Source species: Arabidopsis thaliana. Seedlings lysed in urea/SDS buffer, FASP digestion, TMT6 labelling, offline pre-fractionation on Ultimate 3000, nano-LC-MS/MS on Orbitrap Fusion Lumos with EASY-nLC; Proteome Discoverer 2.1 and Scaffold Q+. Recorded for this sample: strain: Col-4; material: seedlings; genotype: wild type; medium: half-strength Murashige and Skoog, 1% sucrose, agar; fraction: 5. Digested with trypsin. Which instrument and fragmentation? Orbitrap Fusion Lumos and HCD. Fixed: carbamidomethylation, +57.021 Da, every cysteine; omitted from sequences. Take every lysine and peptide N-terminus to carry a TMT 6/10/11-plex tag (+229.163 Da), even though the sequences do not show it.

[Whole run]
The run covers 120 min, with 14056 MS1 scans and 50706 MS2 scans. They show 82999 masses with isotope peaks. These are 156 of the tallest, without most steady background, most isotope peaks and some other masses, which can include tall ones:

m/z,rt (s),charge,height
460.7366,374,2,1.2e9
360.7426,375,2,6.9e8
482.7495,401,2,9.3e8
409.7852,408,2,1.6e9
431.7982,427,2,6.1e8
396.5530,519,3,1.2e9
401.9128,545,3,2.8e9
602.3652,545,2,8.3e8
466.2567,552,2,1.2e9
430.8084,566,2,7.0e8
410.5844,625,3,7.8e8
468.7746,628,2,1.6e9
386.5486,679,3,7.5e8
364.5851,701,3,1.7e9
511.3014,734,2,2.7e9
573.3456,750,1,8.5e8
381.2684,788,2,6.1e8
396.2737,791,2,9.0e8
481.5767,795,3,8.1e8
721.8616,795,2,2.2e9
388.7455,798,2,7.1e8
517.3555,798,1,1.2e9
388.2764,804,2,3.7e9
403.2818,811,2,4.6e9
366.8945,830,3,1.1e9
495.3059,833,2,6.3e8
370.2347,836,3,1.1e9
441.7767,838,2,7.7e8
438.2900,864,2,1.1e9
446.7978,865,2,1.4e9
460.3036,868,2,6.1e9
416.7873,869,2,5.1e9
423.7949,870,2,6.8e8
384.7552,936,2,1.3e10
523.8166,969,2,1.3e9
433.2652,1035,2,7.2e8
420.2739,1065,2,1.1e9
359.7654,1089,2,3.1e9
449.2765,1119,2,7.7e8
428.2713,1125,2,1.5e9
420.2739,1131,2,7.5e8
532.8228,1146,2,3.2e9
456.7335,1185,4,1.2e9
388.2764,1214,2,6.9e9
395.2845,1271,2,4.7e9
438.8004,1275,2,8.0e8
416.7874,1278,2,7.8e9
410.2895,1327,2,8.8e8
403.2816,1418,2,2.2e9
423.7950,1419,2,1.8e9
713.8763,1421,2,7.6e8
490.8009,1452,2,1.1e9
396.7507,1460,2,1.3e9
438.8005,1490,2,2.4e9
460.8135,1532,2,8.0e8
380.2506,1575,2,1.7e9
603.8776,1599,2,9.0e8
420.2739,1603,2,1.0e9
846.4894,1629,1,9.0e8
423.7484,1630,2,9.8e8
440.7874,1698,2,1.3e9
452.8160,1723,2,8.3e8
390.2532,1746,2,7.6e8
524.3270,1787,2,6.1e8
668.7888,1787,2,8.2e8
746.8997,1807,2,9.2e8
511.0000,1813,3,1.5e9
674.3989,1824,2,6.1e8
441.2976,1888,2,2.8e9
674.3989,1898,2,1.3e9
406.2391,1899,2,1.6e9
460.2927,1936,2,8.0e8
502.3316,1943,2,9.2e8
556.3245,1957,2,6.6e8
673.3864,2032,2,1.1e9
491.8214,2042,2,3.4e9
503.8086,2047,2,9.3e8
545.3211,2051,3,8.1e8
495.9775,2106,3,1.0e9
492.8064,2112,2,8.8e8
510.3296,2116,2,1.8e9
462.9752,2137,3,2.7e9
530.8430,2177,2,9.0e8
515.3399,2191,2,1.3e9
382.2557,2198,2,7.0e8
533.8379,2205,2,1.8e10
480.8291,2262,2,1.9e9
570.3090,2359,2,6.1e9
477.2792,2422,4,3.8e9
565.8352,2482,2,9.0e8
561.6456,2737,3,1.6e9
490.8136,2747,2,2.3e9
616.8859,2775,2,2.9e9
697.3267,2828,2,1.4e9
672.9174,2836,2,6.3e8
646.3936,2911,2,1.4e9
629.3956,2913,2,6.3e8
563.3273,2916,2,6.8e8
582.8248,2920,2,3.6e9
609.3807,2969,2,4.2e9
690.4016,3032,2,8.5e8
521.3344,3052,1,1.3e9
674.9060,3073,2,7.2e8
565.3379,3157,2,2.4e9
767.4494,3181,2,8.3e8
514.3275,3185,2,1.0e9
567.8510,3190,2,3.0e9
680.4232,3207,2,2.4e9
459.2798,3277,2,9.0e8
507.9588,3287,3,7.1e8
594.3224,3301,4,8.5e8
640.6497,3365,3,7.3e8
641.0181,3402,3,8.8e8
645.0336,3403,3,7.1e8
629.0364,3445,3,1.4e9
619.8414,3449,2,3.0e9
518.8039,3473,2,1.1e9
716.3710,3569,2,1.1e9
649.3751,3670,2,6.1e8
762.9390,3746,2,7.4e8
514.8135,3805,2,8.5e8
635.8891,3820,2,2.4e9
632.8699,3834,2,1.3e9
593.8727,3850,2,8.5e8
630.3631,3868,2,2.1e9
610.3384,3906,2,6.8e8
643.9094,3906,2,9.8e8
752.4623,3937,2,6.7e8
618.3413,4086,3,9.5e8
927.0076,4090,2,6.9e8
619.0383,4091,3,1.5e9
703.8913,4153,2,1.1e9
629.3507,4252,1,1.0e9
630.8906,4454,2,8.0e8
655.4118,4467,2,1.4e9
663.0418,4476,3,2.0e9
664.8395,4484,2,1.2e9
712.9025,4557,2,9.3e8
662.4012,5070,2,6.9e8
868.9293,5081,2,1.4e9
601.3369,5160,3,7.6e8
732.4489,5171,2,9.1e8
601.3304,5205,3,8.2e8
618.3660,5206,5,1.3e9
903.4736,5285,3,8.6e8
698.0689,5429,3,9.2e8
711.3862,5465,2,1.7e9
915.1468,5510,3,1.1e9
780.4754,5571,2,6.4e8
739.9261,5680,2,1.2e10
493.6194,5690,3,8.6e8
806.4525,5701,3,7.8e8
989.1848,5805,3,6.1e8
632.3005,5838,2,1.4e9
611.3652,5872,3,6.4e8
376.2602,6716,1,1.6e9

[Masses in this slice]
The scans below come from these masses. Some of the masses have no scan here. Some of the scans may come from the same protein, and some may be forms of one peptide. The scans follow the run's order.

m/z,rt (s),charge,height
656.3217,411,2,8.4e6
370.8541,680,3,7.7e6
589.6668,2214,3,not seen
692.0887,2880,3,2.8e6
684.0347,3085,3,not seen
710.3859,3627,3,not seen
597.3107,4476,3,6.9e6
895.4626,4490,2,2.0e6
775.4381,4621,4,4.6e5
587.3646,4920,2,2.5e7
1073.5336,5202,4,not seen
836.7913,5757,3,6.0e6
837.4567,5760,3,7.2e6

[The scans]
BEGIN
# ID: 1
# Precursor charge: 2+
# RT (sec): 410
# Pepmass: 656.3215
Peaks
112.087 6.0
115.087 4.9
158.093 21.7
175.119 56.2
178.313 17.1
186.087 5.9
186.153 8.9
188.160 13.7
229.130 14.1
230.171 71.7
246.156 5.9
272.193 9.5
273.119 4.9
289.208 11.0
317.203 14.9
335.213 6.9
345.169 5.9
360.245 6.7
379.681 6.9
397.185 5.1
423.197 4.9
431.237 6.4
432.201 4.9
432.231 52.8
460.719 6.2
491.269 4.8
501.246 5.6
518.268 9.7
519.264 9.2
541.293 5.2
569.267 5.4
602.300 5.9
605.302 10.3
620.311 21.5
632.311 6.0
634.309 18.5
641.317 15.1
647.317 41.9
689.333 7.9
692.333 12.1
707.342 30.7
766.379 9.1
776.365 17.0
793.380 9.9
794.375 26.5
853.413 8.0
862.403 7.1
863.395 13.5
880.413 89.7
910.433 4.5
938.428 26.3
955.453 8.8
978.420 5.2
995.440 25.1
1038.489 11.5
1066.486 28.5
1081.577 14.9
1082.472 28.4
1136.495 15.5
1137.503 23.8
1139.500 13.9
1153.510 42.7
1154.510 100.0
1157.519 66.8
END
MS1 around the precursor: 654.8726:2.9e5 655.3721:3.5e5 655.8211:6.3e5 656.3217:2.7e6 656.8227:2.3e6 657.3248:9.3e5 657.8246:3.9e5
Interpreted peaks:
mz,ion
175.119,y1+
246.156,y2+
431.237,y4+
518.268,y5+
605.302,y6+
692.333,y7+
793.380,y8+
880.413,y9+
995.440,y10+
317.203,b1+
432.231,b2+
519.264,b3+
620.311,b4+
707.342,b5+
794.375,b6+
938.428,b8+
1066.486,b9+
158.093,y1-NH3+
229.130,y2-NH3+
862.403,y9-H2O+
432.201,y9-NH3++
978.420,y10-NH3+
602.300,b4-H2O+
689.333,b5-H2O+
776.365,b6-H2O+
863.395,b7-H2O+
289.208,a1+
491.269,a3+
766.379,a6+
910.433,a8+
1038.489,a9+
647.317,precursor-H2O++
186.087,int(GQ)
273.119,int(SGQ)
112.087,R-NH3 immonium
230.171,intact tag
Likeliest peptide: SDSTSSSGQAR
Match probability: 0.99

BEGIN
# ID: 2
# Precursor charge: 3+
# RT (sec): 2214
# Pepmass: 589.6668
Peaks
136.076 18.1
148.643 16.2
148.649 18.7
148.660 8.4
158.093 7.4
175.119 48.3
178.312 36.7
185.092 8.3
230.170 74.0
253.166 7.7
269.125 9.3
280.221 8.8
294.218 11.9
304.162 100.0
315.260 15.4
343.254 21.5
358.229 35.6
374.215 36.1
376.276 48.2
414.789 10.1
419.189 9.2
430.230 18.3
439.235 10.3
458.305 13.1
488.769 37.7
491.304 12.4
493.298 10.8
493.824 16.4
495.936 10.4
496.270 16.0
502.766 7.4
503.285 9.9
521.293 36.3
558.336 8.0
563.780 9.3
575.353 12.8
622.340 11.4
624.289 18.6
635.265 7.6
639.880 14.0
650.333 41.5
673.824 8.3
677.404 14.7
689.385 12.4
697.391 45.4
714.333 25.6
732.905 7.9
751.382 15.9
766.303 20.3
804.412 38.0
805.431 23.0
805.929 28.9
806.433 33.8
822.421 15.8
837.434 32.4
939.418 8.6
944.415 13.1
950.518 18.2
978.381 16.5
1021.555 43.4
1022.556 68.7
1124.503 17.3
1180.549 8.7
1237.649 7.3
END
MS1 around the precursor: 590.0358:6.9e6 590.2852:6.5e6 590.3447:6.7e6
Interpreted peaks:
mz,ion
175.119,y1+
374.215,y3+
939.418,y8+
294.218,b1++
414.789,b3++
458.305,b4++
493.824,b5++
575.353,b6++
639.880,b7++
697.391,b8++
732.905,b9++
158.093,y1-NH3+
136.076,Y immonium
230.170,intact tag
Likeliest peptide: KLQSAYEDAQR
Match probability: 0.99

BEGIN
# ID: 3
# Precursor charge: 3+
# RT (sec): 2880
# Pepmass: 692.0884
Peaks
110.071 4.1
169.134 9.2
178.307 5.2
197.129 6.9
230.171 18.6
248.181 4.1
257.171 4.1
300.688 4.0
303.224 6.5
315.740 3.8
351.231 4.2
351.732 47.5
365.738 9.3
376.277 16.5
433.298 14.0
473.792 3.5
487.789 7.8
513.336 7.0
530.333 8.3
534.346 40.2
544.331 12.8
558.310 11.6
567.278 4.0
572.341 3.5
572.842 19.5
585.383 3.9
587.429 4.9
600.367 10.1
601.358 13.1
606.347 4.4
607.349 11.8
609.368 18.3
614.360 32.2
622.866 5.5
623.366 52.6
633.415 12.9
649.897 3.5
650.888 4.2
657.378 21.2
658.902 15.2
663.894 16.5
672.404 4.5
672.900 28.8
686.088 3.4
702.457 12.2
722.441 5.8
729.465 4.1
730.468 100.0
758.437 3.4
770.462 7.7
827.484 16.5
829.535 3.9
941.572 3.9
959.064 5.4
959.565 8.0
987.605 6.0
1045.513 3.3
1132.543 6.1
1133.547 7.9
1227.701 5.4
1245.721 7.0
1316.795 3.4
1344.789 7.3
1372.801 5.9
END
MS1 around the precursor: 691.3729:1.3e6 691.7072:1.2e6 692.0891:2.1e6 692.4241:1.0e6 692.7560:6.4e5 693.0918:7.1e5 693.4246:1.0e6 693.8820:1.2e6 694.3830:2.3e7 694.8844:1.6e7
Interpreted peaks:
mz,ion
376.277,y1+
433.298,y2+
534.346,y3+
633.415,y4+
730.468,y5+
365.738,y5++
829.535,y6+
987.605,y8+
1372.801,y12+
587.429,b1+
702.457,b2+
351.732,b2++
487.789,b5++
544.331,b6++
572.842,b7++
1245.721,b8+
623.366,b8++
1344.789,b9+
672.900,b9++
614.360,b8-H2O++
663.894,b9-H2O++
1316.795,a9+
686.088,precursor-H2O+++
169.134,int(VP-CO)
197.129,int(VP)
230.171,intact tag
Likeliest peptide: KN[+0.9840]GQSLGTVPVTGK
Match probability: 0.99

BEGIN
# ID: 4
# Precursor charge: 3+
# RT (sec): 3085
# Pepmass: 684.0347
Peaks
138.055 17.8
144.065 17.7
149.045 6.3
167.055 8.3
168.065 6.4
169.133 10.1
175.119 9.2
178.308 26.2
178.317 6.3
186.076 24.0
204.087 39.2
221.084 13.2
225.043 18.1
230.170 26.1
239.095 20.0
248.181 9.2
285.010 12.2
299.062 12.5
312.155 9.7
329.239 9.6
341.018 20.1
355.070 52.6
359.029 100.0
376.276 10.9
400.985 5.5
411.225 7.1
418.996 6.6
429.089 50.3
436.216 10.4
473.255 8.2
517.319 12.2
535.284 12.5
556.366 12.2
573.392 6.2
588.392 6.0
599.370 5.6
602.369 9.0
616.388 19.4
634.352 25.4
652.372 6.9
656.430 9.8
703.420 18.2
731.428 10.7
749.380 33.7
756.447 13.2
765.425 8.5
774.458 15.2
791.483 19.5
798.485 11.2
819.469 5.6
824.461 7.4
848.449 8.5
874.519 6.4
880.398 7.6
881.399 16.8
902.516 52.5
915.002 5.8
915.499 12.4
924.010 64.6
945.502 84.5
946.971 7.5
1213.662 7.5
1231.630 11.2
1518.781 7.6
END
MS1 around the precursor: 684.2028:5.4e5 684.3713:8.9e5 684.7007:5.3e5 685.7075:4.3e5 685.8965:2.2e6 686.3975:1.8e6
Interpreted peaks:
mz,ion
175.119,y1+
436.216,y4+
535.284,y5+
634.352,y6+
749.380,y7+
848.449,y8+
945.502,y9+
473.255,y9++
1231.630,y12+
1518.781,y15+
329.239,b1+
517.319,b3+
616.388,b4+
703.420,b5+
774.458,b6+
902.516,b7+
1213.662,b10+
756.447,b6-H2O+
588.392,a4+
874.519,a7+
138.055,HexNAc fragment oxonium
144.065,HexNAc fragment oxonium
168.065,HexNAc-2H2O oxonium
186.076,HexNAc-H2O oxonium
204.087,HexNAc oxonium
924.010,Y0++
312.155,int(PVD)
411.225,int(PVDV)
230.170,intact tag
Likeliest peptide: VTSVSAQPVDVVSSSR + O-linked sugar of composition HexNAc1 (+203.079 Da) (site open)
Match probability: 0.90

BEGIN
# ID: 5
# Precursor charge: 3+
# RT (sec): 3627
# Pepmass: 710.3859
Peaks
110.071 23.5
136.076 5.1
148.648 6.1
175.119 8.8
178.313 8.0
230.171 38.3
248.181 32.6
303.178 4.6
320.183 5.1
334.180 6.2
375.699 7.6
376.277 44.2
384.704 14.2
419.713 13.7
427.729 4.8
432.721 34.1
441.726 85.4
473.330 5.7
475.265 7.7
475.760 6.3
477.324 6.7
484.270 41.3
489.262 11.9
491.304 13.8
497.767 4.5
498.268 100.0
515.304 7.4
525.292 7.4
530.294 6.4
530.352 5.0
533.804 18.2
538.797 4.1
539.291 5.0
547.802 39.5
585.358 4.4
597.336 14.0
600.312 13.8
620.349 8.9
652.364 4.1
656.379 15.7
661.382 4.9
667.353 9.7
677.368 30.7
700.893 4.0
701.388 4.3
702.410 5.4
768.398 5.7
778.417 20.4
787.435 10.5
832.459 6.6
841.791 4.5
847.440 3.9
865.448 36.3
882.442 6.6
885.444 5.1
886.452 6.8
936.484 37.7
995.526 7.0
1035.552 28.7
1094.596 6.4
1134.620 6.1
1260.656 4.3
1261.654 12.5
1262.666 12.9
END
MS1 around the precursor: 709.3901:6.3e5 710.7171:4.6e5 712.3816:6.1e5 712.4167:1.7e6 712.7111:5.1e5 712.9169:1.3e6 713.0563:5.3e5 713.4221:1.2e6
Interpreted peaks:
mz,ion
376.277,y1+
491.304,y2+
620.349,y3+
677.368,y4+
778.417,y5+
865.448,y6+
936.484,y7+
1035.552,y8+
1134.620,y9+
530.294,b2+
667.353,b3+
334.180,b3++
768.398,b4+
384.704,b4++
882.442,b5+
441.726,b5++
995.526,b6+
498.268,b6++
1094.596,b7+
547.802,b7++
597.336,b8++
847.440,y6-H2O+
375.699,b4-H2O++
432.721,b5-H2O++
489.262,b6-H2O++
538.797,b7-H2O++
539.291,b7-NH3++
110.071,H immonium
230.171,intact tag
Likeliest peptide: WNHTNLVVASTGEDK
Match probability: 0.99

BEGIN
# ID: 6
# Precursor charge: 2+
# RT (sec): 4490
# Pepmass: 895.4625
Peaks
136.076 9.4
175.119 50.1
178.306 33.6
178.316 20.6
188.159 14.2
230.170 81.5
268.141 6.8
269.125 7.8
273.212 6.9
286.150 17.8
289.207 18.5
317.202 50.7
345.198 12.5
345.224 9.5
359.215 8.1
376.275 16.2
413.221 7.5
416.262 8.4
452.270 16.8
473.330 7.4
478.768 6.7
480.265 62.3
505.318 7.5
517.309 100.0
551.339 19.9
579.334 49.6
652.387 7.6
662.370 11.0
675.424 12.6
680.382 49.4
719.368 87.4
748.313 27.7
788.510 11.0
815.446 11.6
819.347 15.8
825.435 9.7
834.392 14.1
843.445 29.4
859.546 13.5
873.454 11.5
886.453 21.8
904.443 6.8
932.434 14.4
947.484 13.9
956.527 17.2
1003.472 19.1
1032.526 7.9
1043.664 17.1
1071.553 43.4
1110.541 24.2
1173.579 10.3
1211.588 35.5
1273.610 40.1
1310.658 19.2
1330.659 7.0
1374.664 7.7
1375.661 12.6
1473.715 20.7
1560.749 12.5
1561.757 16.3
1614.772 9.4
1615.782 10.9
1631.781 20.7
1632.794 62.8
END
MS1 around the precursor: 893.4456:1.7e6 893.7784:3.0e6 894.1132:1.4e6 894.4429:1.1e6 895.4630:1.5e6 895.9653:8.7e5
Interpreted peaks:
mz,ion
175.119,y1+
416.262,y3+
517.309,y4+
719.368,y6+
834.392,y7+
947.484,y8+
1110.541,y9+
1211.588,y10+
1310.658,y11+
1473.715,y12+
317.202,b1+
480.265,b2+
579.334,b3+
680.382,b4+
843.445,b5+
956.527,b6+
1071.553,b7+
1273.610,b9+
1374.664,b10+
286.150,y2-NH3+
662.370,b4-H2O+
825.435,b5-H2O+
289.207,a1+
452.270,a2+
551.339,a3+
652.387,a4+
815.446,a5+
886.453,precursor-H2O++
136.076,Y immonium
230.170,intact tag
1375.661,b10+ isotope
Likeliest peptide: SYVTYLDSDTLQR
Match probability: 0.99

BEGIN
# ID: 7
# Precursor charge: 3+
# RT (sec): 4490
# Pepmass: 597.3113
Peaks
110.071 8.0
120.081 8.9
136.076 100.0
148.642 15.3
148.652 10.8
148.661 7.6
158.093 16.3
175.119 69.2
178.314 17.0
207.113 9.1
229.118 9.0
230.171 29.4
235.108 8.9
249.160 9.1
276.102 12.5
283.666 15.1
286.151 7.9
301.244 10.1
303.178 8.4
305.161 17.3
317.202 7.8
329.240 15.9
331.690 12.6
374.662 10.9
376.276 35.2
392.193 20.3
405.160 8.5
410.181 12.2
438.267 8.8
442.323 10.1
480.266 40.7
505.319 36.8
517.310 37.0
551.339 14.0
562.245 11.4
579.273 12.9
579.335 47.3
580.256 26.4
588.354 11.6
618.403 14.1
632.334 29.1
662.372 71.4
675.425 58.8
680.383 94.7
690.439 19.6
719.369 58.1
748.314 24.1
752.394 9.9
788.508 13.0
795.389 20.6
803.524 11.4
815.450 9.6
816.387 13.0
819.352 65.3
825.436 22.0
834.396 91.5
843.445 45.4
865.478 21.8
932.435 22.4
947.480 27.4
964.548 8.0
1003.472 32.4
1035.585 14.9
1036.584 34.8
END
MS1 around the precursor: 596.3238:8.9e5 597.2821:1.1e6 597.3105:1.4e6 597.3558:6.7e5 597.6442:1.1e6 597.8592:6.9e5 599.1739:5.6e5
Same neutral mass as scan 6, in a different charge state and at about the same time. Recurring here: scan 6's b3+, b4+, b5+, y1+, y4+, y6+, y7+ and y8+.
Interpreted peaks:
mz,ion
175.119,y1+
303.178,y2+
517.310,y4+
632.334,y5+
719.369,y6+
834.396,y7+
947.480,y8+
317.202,b1+
480.266,b2+
579.335,b3+
680.383,b4+
843.445,b5+
158.093,y1-NH3+
286.151,y2-NH3+
816.387,y7-H2O+
662.372,b4-H2O+
825.436,b5-H2O+
551.339,a3+
815.450,a5+
229.118,int(LD)
136.076,Y immonium
230.171,intact tag
Likeliest peptide: SYVTYLDSDTLQR
Match probability: 0.99

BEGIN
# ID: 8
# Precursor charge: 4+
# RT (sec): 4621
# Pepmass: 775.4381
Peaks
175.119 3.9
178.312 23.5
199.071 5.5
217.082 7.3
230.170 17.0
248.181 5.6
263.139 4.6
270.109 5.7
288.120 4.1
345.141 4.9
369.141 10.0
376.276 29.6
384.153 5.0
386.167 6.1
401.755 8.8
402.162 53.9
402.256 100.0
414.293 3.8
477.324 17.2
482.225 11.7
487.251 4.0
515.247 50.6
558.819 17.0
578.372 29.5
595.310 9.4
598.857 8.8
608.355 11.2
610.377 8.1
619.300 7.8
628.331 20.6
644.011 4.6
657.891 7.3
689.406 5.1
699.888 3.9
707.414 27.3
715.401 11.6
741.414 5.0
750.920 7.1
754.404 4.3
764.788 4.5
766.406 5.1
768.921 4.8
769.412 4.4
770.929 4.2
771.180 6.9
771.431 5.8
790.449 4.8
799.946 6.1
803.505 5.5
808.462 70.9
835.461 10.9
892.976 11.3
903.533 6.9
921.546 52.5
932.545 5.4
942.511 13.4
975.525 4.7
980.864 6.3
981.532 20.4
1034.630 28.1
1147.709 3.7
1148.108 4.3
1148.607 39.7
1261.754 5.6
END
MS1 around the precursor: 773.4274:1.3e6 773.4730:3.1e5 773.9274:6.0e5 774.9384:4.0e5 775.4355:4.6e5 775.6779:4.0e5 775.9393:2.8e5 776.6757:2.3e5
Interpreted peaks:
mz,ion
376.276,y1+
610.377,y3+
598.857,y6++
699.888,y8++
799.946,y10++
835.461,y11++
892.976,y12++
942.511,y13++
1148.607,y17++
803.505,b3+
402.256,b3++
558.819,b6++
608.355,b7++
657.891,b8++
715.401,b9++
750.920,b10++
770.929,precursor-H2O++++
771.180,precursor-NH3++++
230.170,intact tag
771.431,precursor-NH3++++ isotope
Likeliest peptide: KTDPSEVVDASLSDKNDSFK
Match probability: 0.90

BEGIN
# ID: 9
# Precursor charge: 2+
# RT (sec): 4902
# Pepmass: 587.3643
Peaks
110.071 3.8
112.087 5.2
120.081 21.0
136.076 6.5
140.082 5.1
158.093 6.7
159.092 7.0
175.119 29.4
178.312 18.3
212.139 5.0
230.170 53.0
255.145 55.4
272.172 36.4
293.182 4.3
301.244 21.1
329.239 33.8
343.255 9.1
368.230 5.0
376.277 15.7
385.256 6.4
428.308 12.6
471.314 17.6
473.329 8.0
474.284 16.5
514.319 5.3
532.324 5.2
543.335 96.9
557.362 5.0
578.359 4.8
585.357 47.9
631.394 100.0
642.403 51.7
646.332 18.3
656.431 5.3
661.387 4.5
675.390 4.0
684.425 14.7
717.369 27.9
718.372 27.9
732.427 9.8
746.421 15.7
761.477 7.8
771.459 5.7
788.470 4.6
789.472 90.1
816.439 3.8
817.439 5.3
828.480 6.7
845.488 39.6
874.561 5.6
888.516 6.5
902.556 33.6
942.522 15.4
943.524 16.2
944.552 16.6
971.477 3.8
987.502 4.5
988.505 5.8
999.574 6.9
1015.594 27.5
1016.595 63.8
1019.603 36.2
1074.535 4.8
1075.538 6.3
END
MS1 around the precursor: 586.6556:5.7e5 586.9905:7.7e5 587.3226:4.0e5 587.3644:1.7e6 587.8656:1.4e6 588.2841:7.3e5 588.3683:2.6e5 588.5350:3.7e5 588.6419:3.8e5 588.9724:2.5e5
Interpreted peaks:
mz,ion
175.119,y1+
272.172,y2+
385.256,y3+
532.324,y4+
631.394,y5+
746.421,y6+
845.488,y7+
329.239,b1+
428.308,b2+
543.335,b3+
642.403,b4+
789.472,b5+
902.556,b6+
158.093,y1-NH3+
255.145,y2-NH3+
368.230,y3-NH3+
771.459,b5-H2O+
301.244,a1+
761.477,a5+
874.561,a6+
578.359,precursor-H2O++
112.087,R-NH3 immonium
120.081,F immonium
230.170,intact tag
Likeliest peptide: VVDVFIPR
Match probability: 0.99

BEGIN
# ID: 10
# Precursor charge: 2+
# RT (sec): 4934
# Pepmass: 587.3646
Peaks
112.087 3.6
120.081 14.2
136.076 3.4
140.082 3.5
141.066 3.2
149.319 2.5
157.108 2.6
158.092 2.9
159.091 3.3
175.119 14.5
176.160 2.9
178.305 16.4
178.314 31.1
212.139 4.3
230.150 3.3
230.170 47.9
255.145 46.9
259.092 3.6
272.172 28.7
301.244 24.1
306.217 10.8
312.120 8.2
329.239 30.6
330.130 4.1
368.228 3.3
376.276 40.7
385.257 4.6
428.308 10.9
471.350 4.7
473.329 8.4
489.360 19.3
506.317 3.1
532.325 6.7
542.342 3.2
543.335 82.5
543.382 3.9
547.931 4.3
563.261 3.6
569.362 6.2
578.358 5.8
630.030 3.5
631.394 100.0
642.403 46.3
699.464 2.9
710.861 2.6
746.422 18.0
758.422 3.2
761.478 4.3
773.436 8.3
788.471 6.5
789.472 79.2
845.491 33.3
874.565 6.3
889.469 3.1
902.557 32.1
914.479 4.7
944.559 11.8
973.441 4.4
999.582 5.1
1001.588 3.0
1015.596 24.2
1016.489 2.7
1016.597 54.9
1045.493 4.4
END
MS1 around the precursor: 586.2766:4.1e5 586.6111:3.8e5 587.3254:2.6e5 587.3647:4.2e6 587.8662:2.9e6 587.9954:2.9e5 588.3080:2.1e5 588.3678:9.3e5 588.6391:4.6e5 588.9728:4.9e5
The same precursor as scan 9. Recurring here: scan 9's b6+, y1+, y2+, y3+, y4+, y5+, y6+ and y7+.
Interpreted peaks:
mz,ion
175.119,y1+
272.172,y2+
385.257,y3+
532.325,y4+
631.394,y5+
746.422,y6+
845.491,y7+
329.239,b1+
428.308,b2+
543.335,b3+
642.403,b4+
789.472,b5+
902.557,b6+
157.108,y1-H2O+
158.092,y1-NH3+
255.145,y2-NH3+
368.228,y3-NH3+
301.244,a1+
761.478,a5+
874.565,a6+
578.358,precursor-H2O++
112.087,R-NH3 immonium
120.081,F immonium
230.170,intact tag
Likeliest peptide: VVDVFIPR
Match probability: 0.99

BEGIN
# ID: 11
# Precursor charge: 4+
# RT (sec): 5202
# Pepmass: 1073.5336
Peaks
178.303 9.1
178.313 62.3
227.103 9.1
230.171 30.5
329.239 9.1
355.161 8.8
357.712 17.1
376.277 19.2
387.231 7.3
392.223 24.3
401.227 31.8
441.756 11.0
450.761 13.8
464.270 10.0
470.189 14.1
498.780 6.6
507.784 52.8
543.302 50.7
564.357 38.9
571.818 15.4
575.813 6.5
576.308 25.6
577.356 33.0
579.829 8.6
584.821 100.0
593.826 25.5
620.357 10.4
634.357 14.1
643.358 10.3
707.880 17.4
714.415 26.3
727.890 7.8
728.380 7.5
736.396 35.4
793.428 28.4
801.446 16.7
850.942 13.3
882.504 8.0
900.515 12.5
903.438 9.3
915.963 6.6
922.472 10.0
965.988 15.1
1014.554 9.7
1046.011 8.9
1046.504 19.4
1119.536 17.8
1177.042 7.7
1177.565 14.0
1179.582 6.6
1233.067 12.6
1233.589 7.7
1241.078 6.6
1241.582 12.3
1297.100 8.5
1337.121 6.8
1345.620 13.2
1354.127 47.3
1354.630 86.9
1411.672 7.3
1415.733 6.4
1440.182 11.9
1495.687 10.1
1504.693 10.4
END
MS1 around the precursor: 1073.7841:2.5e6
Interpreted peaks:
mz,ion
376.277,y1+
564.357,y3+
793.428,y6+
922.472,y7+
850.942,y11++
965.988,y13++
1046.011,y14++
1119.536,y15++
1177.042,y16++
1241.078,y17++
1354.127,y19++
464.270,b2+
577.356,b3+
714.415,b4+
357.712,b4++
801.446,b5+
401.227,b5++
900.515,b6+
450.761,b6++
1014.554,b7+
507.784,b7++
543.302,b8++
593.826,b9++
643.358,b10++
707.880,b11++
1297.100,y18-NH3++
1345.620,y19-NH3++
392.223,b5-H2O++
882.504,b6-H2O+
441.756,b6-H2O++
498.780,b7-H2O++
584.821,b9-H2O++
634.357,b10-H2O++
227.103,int(PE)
355.161,int(PEQ)
470.189,int(PEQD)
230.171,intact tag
1046.504,y14++ isotope
1241.582,y17++ isotope
1354.630,y19++ isotope
Likeliest peptide: YALHSVNATVEGLPEQDFCTEEKEYEGGDSTK
Match probability: 0.99

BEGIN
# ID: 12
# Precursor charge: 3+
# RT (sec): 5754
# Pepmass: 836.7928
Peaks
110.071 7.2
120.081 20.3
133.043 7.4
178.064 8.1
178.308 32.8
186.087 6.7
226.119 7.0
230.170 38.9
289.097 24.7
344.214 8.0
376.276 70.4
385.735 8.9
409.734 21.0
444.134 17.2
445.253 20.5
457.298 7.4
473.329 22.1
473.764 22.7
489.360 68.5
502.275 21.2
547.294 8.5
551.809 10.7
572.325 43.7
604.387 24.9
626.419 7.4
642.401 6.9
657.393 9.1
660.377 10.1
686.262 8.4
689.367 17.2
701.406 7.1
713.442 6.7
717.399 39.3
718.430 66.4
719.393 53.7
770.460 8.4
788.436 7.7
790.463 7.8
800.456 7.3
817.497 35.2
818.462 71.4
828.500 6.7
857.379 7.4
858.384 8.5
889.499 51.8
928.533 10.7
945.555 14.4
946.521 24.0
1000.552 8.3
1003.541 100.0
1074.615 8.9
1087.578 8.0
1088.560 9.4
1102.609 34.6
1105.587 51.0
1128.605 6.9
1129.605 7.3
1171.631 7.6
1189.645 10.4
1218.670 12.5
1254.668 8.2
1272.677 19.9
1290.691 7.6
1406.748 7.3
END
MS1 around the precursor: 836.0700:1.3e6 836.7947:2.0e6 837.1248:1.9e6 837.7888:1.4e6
Interpreted peaks:
mz,ion
376.276,y1+
489.360,y2+
604.387,y3+
718.430,y4+
817.497,y5+
945.555,y6+
1105.587,y7+
1218.670,y8+
1406.748,y10+
344.214,b1+
457.298,b2+
572.325,b3+
719.393,b4+
818.462,b5+
889.499,b6+
946.521,b7+
1003.541,b8+
1102.609,b9+
1189.645,b10+
1290.691,b11+
701.406,y4-NH3+
928.533,y6-NH3+
1087.578,y7-H2O+
1088.560,y7-NH3+
800.456,b5-H2O+
1171.631,b10-H2O+
1272.677,b11-H2O+
790.463,a5+
1074.615,a9+
186.087,int(AGG)
289.097,int(CQ)
120.081,F immonium
133.043,C(cam) immonium
230.170,intact tag
Likeliest peptide: NLDFVAGGVSTICQVNDLK
Match probability: 0.99

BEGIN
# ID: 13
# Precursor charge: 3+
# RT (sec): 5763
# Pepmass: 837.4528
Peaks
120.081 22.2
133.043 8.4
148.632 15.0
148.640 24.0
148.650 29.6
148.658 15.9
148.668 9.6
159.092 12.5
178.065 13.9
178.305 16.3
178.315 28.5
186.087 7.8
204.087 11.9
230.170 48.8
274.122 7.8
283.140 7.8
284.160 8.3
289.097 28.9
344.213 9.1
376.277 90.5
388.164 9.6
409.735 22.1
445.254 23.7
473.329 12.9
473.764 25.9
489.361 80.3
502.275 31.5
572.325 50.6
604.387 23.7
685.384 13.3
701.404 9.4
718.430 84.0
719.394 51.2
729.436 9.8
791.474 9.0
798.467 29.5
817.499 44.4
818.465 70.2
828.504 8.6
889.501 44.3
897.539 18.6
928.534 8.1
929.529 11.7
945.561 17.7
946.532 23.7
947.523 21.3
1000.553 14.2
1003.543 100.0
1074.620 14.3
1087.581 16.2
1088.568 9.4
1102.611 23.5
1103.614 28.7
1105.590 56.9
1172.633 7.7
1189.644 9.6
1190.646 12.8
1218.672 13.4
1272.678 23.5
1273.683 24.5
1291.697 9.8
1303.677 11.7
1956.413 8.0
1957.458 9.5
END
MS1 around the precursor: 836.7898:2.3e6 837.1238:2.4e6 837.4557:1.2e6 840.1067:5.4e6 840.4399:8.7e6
Interpreted peaks:
mz,ion
376.277,y1+
489.361,y2+
604.387,y3+
718.430,y4+
817.499,y5+
945.561,y6+
1105.590,y7+
1218.672,y8+
344.213,b1+
572.325,b3+
719.394,b4+
818.465,b5+
889.501,b6+
1003.543,b8+
1102.611,b9+
1189.644,b10+
701.404,y4-NH3+
928.534,y6-NH3+
1087.581,y7-H2O+
1088.568,y7-NH3+
1272.678,b11-H2O+
1074.620,a9+
186.087,int(AGG)
274.122,int(IC)
289.097,int(CQ)
388.164,int(CQV)
120.081,F immonium
133.043,C(cam) immonium
230.170,intact tag
929.529,y6-NH3+ isotope
1103.614,b9+ isotope
1190.646,b10+ isotope
1273.683,b11-H2O+ isotope
Likeliest peptide: NLDFVAGGVSTICQVNDLK isolated at M+2
Match probability: 0.90

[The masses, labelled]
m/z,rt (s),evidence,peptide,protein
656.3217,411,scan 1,SDSTSSSGQAR,YTH domain-containing family protein (Q9LNG4)
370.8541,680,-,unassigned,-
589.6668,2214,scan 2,KLQSAYEDAQR,YTH domain-containing family protein (Q9LNG4)
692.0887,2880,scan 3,KN[+0.9840]GQSLGTVPVTGK,NEDD1
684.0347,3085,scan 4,"VTSVSAQPVDVVSSSR, carrying O-linked sugar of composition HexNAc1 (+203.079 Da) at an undetermined site",YTH domain-containing family protein (Q9LNG4)
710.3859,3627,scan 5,WNHTNLVVASTGEDK,NEDD1
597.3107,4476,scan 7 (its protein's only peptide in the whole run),SYVTYLDSDTLQR,hypothetical protein (A0A7G2E0N1) (rests on one peptide)
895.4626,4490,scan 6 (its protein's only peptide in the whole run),SYVTYLDSDTLQR,hypothetical protein (A0A7G2E0N1) (rests on one peptide)
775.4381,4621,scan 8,KTDPSEVVDASLSDKNDSFK,YTH domain-containing family protein (Q9LNG4)
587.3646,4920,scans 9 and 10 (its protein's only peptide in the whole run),VVDVFIPR,SC35 (rests on one peptide)
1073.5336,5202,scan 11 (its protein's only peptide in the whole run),YALHSVNATVEGLPEQDFCTEEKEYEGGDSTK,Uncharacterized protein (A0A654G3Z0) (rests on one peptide)
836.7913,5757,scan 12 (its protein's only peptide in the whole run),NLDFVAGGVSTICQVNDLK,PATL5 (rests on one peptide)
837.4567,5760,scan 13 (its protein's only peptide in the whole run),NLDFVAGGVSTICQVNDLK isolated at M+2,PATL5 (rests on one peptide)

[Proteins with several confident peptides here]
- Scans 1, 2, 4 and 8: 4 peptides of YTH domain-containing family protein (Q9LNG4). These scans cover residues 196-206, 210-225, 352-362 and 623-642 of its 664 residues.
- Scans 3 and 5: 2 peptides of Protein NEDD1 (NEDD1, B3H5K9). These scans cover residues 51-65 and 72-85 of its 782 residues.